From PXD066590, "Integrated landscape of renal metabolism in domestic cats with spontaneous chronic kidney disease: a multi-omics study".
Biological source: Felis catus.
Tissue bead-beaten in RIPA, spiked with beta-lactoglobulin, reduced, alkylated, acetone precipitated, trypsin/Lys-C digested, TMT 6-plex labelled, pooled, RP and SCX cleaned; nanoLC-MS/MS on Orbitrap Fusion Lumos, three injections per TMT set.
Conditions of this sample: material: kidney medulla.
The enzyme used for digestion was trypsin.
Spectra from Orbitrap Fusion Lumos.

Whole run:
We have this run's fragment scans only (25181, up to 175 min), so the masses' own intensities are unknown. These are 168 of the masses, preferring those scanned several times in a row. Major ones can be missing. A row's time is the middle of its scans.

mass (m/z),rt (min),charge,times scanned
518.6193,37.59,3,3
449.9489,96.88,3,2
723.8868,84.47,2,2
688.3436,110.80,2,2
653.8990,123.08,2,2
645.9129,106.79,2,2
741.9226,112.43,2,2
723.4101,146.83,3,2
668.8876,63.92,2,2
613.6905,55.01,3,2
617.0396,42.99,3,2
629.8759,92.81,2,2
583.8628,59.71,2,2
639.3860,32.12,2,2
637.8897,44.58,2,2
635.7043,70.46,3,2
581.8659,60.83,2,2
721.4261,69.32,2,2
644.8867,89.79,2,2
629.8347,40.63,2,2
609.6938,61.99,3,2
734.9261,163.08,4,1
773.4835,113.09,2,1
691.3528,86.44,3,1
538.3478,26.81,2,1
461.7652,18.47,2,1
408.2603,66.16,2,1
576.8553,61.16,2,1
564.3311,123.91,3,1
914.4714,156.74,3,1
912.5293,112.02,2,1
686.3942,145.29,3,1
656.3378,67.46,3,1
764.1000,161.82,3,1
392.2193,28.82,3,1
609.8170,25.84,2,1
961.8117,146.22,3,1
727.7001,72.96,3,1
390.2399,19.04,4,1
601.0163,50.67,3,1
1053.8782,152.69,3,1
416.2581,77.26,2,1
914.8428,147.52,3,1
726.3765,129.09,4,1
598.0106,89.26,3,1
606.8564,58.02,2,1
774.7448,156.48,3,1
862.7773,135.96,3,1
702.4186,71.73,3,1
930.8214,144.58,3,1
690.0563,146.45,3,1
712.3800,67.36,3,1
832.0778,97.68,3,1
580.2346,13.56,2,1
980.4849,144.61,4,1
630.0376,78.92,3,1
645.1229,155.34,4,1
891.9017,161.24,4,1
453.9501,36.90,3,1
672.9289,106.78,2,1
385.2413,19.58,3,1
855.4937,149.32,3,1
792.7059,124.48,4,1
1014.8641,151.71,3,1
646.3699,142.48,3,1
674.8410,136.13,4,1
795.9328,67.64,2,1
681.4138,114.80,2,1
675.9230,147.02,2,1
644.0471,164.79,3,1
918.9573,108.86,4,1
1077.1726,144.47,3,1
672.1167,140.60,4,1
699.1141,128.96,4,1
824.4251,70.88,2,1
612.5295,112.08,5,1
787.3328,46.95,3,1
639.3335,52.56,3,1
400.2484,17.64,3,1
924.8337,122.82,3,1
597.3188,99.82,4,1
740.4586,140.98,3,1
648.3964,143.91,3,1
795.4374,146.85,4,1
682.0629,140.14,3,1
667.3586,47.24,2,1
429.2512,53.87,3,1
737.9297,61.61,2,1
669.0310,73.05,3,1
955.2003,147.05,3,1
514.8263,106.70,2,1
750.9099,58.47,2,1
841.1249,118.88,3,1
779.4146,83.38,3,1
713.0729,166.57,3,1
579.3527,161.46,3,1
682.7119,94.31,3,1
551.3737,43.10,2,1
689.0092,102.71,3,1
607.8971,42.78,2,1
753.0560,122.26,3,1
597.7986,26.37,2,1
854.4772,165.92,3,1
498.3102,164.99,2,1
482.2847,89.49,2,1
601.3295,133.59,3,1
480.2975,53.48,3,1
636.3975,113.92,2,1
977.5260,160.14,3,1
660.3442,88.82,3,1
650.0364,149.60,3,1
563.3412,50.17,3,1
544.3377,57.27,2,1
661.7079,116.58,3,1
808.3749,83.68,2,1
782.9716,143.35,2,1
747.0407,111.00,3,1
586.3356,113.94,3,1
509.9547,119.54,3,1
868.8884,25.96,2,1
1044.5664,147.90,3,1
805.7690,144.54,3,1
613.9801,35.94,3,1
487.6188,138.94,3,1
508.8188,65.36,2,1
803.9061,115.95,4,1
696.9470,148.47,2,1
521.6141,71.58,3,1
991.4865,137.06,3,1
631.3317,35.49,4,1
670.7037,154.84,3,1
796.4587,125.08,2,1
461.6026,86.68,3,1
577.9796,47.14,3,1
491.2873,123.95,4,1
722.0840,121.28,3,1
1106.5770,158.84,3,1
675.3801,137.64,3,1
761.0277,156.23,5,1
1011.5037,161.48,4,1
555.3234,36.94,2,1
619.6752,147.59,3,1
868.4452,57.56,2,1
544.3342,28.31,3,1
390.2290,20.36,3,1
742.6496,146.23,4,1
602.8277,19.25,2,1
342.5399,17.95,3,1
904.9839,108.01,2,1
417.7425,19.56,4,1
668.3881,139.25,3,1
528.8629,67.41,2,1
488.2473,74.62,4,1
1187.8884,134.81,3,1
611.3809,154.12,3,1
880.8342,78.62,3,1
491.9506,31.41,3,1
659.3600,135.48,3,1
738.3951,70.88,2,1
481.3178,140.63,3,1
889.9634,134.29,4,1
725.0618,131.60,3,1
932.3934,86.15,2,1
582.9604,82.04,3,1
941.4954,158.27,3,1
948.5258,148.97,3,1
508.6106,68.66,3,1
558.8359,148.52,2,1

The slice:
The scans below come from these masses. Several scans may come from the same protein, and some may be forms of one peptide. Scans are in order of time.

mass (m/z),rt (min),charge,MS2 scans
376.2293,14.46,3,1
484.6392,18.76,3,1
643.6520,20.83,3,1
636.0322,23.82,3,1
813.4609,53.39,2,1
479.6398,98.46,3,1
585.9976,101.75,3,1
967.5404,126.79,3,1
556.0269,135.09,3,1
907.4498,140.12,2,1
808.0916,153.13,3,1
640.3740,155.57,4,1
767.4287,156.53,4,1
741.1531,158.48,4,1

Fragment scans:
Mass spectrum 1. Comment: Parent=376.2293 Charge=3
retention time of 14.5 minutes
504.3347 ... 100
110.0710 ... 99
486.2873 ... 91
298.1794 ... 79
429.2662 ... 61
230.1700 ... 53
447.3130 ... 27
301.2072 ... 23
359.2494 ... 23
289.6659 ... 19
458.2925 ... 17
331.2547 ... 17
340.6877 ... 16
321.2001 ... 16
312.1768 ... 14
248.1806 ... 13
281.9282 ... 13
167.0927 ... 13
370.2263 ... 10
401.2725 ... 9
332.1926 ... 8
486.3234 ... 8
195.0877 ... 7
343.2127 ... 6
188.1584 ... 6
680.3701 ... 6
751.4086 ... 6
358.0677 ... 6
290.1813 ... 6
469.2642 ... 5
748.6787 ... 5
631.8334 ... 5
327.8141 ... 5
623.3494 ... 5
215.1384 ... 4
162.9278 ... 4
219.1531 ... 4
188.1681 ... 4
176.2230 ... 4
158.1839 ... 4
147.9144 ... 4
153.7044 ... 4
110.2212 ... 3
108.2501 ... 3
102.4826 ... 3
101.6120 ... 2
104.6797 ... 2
Leading candidate: (tmt)-AQGHGAK(tmt)
Reliability: 99%
Source protein: Very-long-chain (3R)-3-hydroxyacyl-CoA dehydratase (HACD3, A0ABI7Y8X5)
Peaks accounted for:
110.07 immonium H
167.09 internal-GH-CO
195.09 internal-GH
230.17 whole tag
301.21 b1
312.18 b4^2
321.20 y4^2
340.69 b5^2
359.25 y1-NH3
370.23 p-H2O^3
401.27 a2
429.27 b2
447.31 y2
458.29 a3
469.26 b3-NH3
486.29 b3
486.32 y3-H2O
504.33 y3
623.35 b4
680.37 b5
751.41 b6

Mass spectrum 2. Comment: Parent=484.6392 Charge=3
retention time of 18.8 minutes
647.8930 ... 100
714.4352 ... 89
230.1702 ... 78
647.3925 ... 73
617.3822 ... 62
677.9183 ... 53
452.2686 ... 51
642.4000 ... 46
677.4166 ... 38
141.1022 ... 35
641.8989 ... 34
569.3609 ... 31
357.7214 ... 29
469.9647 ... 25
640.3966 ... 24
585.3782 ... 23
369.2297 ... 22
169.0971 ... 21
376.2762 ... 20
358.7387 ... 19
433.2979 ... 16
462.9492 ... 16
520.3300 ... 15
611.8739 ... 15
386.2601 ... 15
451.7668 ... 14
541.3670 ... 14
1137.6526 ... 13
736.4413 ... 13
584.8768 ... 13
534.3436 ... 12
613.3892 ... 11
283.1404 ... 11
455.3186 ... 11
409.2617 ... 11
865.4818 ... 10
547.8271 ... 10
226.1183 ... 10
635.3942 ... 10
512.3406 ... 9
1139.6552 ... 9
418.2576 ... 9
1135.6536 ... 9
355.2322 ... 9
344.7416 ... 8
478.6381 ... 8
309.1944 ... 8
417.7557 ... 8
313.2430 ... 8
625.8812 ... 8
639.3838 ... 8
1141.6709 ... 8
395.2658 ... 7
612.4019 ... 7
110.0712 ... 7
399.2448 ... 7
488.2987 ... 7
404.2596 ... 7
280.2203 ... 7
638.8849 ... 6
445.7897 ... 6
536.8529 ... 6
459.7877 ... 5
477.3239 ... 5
Leading candidate: (tmt)-K(tmt)ETTGTK(tmt)
Reliability: 90%
Source protein: A kinase-anchoring proteins AKAP-5 and AKAP-12 calmodulin (CaM)-binding domain-containing protein (AKAP12, A0ABI7Y1Y1)
Peaks accounted for:
230.17 whole tag
309.19 y4-H2O^2
358.74 b2^2
376.28 y1
409.26 b3^2
459.79 b4^2
477.32 y2
478.64 p-H2O^3
488.30 b5^2
534.34 y3
617.38 y4-H2O
635.39 y4
736.44 y5
865.48 y6

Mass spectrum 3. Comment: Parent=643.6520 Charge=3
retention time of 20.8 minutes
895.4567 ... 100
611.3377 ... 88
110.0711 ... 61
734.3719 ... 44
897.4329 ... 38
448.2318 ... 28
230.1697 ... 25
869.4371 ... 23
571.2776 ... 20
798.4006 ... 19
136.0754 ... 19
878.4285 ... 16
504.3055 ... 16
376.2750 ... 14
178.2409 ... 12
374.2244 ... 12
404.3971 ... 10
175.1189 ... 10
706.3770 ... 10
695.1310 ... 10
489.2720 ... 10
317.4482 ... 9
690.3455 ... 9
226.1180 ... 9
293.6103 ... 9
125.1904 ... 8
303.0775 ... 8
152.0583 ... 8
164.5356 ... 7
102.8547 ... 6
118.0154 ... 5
Leading candidate: (tmt)-GSVC(cam)TYHPGAVHC(cam)VR
Reliability: 99%
Source protein: Sushi domain containing 2 (SUSD2, A0ABI7ZJR8)
Peaks accounted for:
110.07 immonium H
136.08 immonium Y
175.12 y1
226.12 internal-PGA
230.17 whole tag
374.22 b2
448.23 y8^2
571.28 y4
706.38 a5
734.37 b5
798.40 y7
869.44 a6
878.43 y8-NH3
895.46 y8
897.43 b6

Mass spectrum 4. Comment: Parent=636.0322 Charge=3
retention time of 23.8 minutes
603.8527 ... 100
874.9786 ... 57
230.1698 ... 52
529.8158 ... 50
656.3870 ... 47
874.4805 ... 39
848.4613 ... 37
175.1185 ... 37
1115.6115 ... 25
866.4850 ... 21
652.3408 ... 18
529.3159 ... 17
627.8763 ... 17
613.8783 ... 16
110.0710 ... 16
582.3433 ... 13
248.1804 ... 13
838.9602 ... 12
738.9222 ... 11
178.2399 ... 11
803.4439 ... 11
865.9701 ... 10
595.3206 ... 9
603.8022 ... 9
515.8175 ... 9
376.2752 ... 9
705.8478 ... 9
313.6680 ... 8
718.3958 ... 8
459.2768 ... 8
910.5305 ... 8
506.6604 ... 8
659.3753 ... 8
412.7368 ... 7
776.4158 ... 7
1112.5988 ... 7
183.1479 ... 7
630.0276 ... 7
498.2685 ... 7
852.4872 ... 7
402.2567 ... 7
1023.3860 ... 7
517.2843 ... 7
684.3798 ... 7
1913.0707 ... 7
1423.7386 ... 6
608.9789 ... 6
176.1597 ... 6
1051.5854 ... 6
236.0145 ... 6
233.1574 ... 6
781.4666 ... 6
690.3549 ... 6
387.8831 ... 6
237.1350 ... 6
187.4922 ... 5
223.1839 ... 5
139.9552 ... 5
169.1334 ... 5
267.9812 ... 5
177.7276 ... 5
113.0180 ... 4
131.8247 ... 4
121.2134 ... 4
Leading candidate: (tmt)-AESSPK(tmt)PVGPPPER
Reliability: 99%
Source protein: Allograft inflammatory factor 1 like (AIF1L, A0ABI8APK7)
Peaks accounted for:
175.12 y1
230.17 whole tag
402.26 a2
498.27 y4
517.28 b3
529.82 b6^2
595.32 y5
627.88 b8^2
630.03 p-H2O^3
652.34 y6
656.39 b9^2
738.92 y12^2
803.44 y13^2
848.46 y8
866.49 b13^2

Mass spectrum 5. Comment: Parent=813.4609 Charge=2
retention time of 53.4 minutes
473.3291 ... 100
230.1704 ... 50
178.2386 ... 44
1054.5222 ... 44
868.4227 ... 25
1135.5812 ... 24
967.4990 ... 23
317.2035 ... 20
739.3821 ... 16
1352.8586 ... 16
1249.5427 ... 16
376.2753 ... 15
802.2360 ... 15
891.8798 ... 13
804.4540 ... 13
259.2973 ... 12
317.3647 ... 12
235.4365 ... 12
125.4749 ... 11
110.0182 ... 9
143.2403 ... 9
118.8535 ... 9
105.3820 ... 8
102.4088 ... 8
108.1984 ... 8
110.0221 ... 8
Leading candidate: (tmt)-STYSAEVSVPK(tmt)
Reliability: 99%
Source protein: Leukotriene A(4) hydrolase (LTA4H, A0ABI7XWI5)
Peaks accounted for:
230.17 whole tag
317.20 b1
376.28 y1
473.33 y2
739.38 b5
804.45 p-H2O^2
868.42 b6
967.50 b7
1054.52 b8
1135.58 b9-H2O

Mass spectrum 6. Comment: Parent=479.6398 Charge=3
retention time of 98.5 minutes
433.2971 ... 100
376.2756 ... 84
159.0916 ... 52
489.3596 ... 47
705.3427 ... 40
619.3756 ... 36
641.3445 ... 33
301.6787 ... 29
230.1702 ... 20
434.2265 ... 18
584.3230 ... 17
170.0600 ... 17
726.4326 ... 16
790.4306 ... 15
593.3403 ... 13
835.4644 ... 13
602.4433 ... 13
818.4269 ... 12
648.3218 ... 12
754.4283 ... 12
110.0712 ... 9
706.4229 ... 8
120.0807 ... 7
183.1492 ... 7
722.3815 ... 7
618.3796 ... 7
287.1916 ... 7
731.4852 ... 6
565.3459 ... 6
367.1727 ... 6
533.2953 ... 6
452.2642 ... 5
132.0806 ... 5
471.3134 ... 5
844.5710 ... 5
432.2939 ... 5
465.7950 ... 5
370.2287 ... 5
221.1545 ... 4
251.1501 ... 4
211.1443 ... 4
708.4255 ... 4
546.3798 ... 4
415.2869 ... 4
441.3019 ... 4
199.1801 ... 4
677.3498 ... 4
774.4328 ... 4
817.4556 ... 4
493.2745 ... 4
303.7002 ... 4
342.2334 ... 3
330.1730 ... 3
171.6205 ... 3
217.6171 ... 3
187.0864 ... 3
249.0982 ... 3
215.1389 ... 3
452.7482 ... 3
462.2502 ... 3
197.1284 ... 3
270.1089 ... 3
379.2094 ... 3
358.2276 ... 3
Leading candidate: LTQHLLELLK(tmt)
Reliability: 99%
Source protein: Thioesterase domain-containing protein (ACOT13, A0ABI7ZDU6)
Peaks accounted for:
110.07 immonium H
197.13 b2-H2O
215.14 b2
230.17 whole tag
367.17 internal-TQH
376.28 y1
379.21 internal-QHL
462.25 b4-H2O
489.36 y2
493.27 internal-HLLE
565.35 a5
593.34 b5
602.44 y3
706.42 b6
731.49 y4
817.46 b7-H2O
835.46 b7
844.57 y5

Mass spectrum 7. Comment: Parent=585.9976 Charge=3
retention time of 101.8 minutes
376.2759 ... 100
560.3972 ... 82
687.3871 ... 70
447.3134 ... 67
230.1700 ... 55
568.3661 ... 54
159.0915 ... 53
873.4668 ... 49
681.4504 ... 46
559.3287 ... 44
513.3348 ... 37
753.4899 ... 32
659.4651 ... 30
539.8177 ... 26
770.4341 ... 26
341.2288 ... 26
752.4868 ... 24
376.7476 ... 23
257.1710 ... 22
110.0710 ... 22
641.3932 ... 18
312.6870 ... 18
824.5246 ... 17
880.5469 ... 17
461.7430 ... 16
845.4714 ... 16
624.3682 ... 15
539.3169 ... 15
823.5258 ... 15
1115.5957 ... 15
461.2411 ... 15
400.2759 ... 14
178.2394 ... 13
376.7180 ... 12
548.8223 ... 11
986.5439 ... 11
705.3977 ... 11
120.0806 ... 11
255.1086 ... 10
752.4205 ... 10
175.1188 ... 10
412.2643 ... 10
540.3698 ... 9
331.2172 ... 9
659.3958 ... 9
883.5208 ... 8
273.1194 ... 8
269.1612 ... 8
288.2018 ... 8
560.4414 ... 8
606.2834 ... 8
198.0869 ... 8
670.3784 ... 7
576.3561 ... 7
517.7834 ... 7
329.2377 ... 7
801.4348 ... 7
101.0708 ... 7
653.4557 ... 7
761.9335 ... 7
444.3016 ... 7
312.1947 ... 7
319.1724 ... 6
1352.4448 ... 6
Leading candidate: (tmt)-TLDQWLEQHK(tmt)
Reliability: 99%
Source protein: NmrA-like family domain-containing protein 1 (A0ABI7WGY7)
Peaks accounted for:
101.07 immonium Q
110.07 immonium H
159.09 immonium W
230.17 whole tag
257.17 y2^2
312.69 y3-NH3^2
331.22 b1
376.28 y1
376.72 y4-H2O^2
444.30 b2
513.33 y2
559.33 b3
624.37 y3-NH3
641.39 y3
659.40 a4
687.39 b4
752.42 y4-H2O
770.43 y4
845.47 a5
873.47 b5
883.52 y5
986.54 b6
1115.60 b7

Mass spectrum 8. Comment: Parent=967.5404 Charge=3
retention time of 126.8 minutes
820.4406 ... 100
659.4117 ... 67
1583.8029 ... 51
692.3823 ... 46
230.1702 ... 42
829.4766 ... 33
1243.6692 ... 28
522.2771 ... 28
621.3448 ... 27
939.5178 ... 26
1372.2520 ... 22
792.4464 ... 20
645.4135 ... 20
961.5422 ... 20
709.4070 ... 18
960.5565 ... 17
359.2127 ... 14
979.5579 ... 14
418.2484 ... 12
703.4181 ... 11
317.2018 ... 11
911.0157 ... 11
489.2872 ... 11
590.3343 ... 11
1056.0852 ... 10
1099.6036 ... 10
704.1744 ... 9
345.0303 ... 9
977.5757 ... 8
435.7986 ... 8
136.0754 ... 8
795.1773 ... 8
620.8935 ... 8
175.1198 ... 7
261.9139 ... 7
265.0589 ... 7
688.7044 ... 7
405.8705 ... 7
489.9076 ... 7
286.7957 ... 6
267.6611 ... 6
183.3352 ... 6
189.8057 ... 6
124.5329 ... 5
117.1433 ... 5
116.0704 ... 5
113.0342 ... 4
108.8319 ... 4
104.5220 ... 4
Leading candidate: (tmt)-STATISGLK(tmt)PGADYTITVYAVTGR
Reliability: 99%
Source protein: Fibronectin (FN1, A0ABI7ZUC0)
Peaks accounted for:
136.08 immonium Y
175.12 y1
230.17 whole tag
317.20 b1
418.25 b2
489.29 b3
590.33 b4
659.41 b9^2
703.42 b5
829.48 b13^2
911.02 b14^2
960.56 b8
961.54 b15^2
979.56 y9
1056.09 y18^2
1099.60 y19^2
1243.67 y11
1583.80 y15

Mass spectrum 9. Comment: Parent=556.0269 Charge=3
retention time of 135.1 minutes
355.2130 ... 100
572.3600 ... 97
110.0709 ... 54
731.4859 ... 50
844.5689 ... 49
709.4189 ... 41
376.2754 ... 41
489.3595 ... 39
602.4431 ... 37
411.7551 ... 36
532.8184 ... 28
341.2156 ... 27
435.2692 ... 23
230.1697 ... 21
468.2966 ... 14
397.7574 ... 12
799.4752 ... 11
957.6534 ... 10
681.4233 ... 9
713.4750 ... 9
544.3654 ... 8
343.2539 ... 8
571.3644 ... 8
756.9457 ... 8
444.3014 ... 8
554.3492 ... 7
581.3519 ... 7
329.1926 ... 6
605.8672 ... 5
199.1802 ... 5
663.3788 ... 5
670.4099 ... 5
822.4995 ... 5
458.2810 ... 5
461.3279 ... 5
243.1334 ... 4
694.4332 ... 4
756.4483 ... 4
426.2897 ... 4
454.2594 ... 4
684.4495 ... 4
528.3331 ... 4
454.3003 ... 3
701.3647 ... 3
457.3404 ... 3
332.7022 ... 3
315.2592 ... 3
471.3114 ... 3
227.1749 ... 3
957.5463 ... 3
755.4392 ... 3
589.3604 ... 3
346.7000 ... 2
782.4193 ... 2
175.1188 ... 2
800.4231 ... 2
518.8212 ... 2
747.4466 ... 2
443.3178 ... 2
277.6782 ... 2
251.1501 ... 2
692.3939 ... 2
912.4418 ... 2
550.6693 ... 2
Against scan 6, this peptide measures about 229.16 Da heavier. Shared peaks include scan 6's y1, y2, y3, y4 and y5. Moved by the same mass: scan 6's b2 to 444.30, b5 to 822.50.
Leading candidate: (tmt)-LTQHLLELLK(tmt)
Reliability: 99%
Source protein: Thioesterase domain-containing protein (ACOT13, A0ABI7ZDU6)
Peaks accounted for:
110.07 immonium H
199.18 internal-LL-CO
227.17 internal-LL
230.17 whole tag
243.13 internal-LE
251.15 internal-HL
315.26 a1
343.25 b1
346.70 b4-NH3^2
355.21 b4^2
376.28 y1
411.76 b5^2
426.29 b2-H2O
444.30 b2
468.30 b6^2
489.36 y2
532.82 b7^2
544.37 a3
554.35 b3-H2O
572.36 b3
589.36 b8^2
602.44 y3
681.42 a4
692.39 b4-NH3
709.42 b4
713.48 y4-H2O
731.49 y4
822.50 b5
844.57 y5
957.65 y6
Probably mixed in: (tmt)-IDILDSALLRPGR/3 at m/z 556.67, with y1 175.12, y3 329.19, b2 458.28, b3 571.36, b4 684.45, b5 799.48, b7 957.55

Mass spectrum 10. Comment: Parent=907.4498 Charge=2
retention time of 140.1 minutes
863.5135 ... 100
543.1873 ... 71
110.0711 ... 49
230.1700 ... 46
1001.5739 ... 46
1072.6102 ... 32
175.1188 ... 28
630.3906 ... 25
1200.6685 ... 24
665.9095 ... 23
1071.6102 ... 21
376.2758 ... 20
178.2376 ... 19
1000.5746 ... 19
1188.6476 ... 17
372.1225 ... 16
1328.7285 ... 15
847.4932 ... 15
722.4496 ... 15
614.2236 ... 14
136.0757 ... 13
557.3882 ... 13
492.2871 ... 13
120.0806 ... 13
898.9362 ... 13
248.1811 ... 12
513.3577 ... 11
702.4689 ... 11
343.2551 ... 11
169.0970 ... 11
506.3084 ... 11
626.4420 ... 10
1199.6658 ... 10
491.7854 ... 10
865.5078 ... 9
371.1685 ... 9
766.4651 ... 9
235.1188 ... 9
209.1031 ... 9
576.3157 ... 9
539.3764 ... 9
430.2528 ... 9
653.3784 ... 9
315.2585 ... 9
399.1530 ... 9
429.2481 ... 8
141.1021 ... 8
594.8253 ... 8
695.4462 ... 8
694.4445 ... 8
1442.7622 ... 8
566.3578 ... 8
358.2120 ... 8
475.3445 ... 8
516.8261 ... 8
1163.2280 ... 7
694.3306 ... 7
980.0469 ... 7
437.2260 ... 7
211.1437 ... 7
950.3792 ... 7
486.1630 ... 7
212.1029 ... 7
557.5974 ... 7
Leading candidate: no confident match

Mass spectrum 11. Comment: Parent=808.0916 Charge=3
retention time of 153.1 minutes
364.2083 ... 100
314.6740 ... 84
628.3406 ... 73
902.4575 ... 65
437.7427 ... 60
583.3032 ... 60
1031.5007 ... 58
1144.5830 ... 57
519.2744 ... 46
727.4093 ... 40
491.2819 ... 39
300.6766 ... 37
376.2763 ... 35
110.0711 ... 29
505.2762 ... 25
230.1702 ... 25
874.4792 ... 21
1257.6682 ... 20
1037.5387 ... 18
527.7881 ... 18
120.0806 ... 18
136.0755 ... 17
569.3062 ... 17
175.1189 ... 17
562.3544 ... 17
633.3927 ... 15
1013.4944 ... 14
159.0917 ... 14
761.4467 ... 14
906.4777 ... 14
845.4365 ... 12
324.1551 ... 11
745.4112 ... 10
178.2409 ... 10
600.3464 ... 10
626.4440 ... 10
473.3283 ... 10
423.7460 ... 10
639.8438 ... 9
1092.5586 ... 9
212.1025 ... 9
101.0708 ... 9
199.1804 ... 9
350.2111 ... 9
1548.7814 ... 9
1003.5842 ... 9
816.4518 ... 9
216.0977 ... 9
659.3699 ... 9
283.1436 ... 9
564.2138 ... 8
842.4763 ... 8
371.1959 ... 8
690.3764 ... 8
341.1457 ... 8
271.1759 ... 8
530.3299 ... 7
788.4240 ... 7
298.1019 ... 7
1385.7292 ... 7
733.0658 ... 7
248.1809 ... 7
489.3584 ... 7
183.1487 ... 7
Leading candidate: (tmt)-NFHVFYQLLEGGEEELLR
Reliability: 99%
Source protein: Myosin IC (MYO1C, A0ABI8ALD7)
Peaks accounted for:
101.07 immonium Q
110.07 immonium H
120.08 immonium F
136.08 immonium Y
175.12 y1
230.17 whole tag
271.18 y2-NH3
314.67 b3^2
364.21 b4^2
437.74 b5^2
491.28 b2
519.27 b6^2
530.33 y4
583.30 b7^2
600.35 a3
628.34 b3
639.84 b8^2
659.37 y5
727.41 b4
845.44 y7
874.48 b5
902.46 y8
1013.49 y9-H2O
1031.50 y9
1037.54 b6
1144.58 y10
1257.67 y11
1385.73 y12
1548.78 y13

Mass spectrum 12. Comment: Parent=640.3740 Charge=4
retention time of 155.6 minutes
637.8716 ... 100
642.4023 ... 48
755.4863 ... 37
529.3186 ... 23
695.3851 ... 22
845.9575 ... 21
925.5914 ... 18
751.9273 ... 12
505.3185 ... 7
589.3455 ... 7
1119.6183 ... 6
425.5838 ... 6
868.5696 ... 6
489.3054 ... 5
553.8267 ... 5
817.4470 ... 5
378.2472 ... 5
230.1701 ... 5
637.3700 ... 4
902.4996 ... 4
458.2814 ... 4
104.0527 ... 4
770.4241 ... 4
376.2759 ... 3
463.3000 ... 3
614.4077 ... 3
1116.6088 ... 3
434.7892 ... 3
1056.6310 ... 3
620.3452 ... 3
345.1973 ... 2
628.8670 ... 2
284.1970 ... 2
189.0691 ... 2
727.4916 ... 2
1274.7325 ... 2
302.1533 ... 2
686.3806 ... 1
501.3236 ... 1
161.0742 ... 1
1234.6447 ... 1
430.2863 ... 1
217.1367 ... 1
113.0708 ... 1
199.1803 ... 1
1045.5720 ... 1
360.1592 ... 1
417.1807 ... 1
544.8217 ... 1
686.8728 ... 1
Leading candidate: (tmt)-DLAILLGMLDPAEK(tmt)DEK(tmt)
Reliability: 99%
Source protein: Peroxiredoxin-6 (PRDX6, A0ABI7WDJ7)
Peaks accounted for:
104.05 immonium M
161.07 internal-GM-CO
189.07 internal-GM
230.17 whole tag
284.20 internal-LLG
302.15 internal-LGM
345.20 b1
360.16 internal-MLD
376.28 y1
417.18 internal-GMLD
425.58 y7^3
430.29 a2
458.28 b2
489.31 y4^2
501.32 a3
505.32 y2
529.32 b3
544.82 y5-H2O^2
553.83 y5^2
589.35 y6^2
614.41 a4
620.35 y3
628.87 y7-H2O^2
637.87 y7^2
642.40 b4
686.38 y8-H2O^2
686.87 y8-NH3^2
695.39 y8^2
727.49 a5
751.93 y9^2
755.49 b5
770.42 internal-PAEK(tmt)D
817.45 y10^2
845.96 y11^2
868.57 b6
902.50 y12^2
925.59 b7
1056.63 b8
1274.73 y7

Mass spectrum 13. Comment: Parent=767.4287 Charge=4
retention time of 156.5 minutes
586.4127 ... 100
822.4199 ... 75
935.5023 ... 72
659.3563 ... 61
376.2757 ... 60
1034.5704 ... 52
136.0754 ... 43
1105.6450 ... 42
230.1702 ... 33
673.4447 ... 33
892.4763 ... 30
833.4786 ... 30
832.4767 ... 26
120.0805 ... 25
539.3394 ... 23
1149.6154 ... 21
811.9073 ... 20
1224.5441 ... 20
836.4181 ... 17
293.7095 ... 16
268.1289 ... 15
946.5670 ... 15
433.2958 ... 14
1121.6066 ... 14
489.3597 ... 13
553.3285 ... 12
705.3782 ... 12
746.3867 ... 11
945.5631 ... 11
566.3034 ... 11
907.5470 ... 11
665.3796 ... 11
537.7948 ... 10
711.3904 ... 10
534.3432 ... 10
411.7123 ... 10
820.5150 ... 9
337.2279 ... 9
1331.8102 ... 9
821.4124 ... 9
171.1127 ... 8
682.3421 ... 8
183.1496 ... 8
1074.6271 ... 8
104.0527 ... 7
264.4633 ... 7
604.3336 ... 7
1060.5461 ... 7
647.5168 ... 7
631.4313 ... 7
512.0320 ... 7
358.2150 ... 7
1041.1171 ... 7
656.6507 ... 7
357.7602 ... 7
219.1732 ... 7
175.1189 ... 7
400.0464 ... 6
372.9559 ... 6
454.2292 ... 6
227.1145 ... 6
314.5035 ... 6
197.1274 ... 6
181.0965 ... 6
Leading candidate: (tmt)-ESVNYLVSQQNMLLLPTSFSPLK(tmt)
Reliability: 99%
Source protein: NIPSNAP domain-containing protein (NIPSNAP3B, A0ABI7WQD2)
Peaks accounted for:
104.05 immonium M
120.08 immonium F
136.08 immonium Y
230.17 whole tag
293.71 y3^2
337.23 y4^2
358.22 internal-MLL
376.28 y1
489.36 y2
553.33 y8^2
586.41 y3
659.36 b4
673.44 y4
820.52 y5
822.42 b5
907.55 y6
935.50 b6
1034.57 b7
1105.65 y8
1121.61 b8
1331.81 y10

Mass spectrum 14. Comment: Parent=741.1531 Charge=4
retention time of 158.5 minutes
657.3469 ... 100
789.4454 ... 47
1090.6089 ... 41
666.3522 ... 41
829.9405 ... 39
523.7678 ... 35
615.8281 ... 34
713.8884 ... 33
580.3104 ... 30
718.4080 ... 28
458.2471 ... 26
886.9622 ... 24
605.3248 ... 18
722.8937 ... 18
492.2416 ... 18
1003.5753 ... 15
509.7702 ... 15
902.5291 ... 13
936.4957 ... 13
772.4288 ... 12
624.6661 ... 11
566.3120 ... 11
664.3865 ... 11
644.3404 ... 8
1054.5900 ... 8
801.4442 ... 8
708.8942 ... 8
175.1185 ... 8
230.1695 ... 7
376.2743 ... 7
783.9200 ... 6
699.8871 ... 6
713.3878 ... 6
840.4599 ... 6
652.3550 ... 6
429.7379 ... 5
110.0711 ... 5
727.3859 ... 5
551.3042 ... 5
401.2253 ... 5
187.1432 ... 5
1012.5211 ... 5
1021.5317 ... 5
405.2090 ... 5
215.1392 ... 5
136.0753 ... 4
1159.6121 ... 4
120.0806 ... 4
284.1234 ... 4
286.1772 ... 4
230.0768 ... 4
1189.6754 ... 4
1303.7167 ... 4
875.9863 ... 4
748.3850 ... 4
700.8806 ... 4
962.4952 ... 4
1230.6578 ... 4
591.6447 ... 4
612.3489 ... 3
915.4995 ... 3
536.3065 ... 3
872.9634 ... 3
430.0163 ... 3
Leading candidate: (tmt)-YGTLHGGMIATLVDNVSTLALISTER
Reliability: 99%
Source protein: Thioesterase domain-containing protein (ACOT13, A0ABI7ZDU6)
Peaks accounted for:
110.07 immonium H
136.08 immonium Y
175.12 y1
187.14 internal-TL-CO
215.14 internal-TL
230.08 internal-DN
230.17 whole tag
286.18 internal-IAT
401.23 b5^2
405.21 y3
429.74 b6^2
458.25 b7^2
492.24 y4
523.77 b8^2
551.30 b3
580.31 b9^2
605.32 y5
615.83 b10^2
657.35 b11-H2O^2
664.39 b4
666.35 b11^2
713.89 b12-H2O^2
718.41 y6
722.89 b12^2
772.43 b13^2
789.45 y7
801.44 b5
829.94 b14^2
840.46 b6-H2O
886.96 b15^2
902.53 y8
936.50 b16^2
1003.58 y9
1021.53 b18-H2O^2
1090.61 y10
1159.61 b9
1189.68 y11
1230.66 b10
1303.72 y12

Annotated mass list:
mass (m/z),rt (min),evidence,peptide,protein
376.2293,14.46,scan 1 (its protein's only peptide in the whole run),(tmt)-AQGHGAK(tmt),HACD3 (rests on one peptide)
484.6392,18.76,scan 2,(tmt)-K(tmt)ETTGTK(tmt),AKAP12
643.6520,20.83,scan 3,(tmt)-GSVC(cam)TYHPGAVHC(cam)VR,SUSD2
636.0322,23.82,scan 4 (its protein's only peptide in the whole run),(tmt)-AESSPK(tmt)PVGPPPER,AIF1L (rests on one peptide)
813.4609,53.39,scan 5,(tmt)-STYSAEVSVPK(tmt),LTA4H
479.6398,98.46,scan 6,LTQHLLELLK(tmt),ACOT13
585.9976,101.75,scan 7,(tmt)-TLDQWLEQHK(tmt),NmrA-like family domain-containing protein 1 (A0ABI7WGY7)
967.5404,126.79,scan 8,(tmt)-STATISGLK(tmt)PGADYTITVYAVTGR,FN1
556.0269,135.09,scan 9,(tmt)-LTQHLLELLK(tmt),ACOT13
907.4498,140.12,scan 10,unknown,-
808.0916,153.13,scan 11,(tmt)-NFHVFYQLLEGGEEELLR,MYO1C
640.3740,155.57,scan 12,(tmt)-DLAILLGMLDPAEK(tmt)DEK(tmt),PRDX6
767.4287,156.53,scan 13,(tmt)-ESVNYLVSQQNMLLLPTSFSPLK(tmt),NIPSNAP3B
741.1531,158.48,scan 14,(tmt)-YGTLHGGMIATLVDNVSTLALISTER,ACOT13

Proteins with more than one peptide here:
- Scans 6, 9 and 14: 2 peptides of Thioesterase domain-containing protein (ACOT13, A0ABI7ZDU6). These scans cover residues 4-13 and 52-77 of its 145 residues.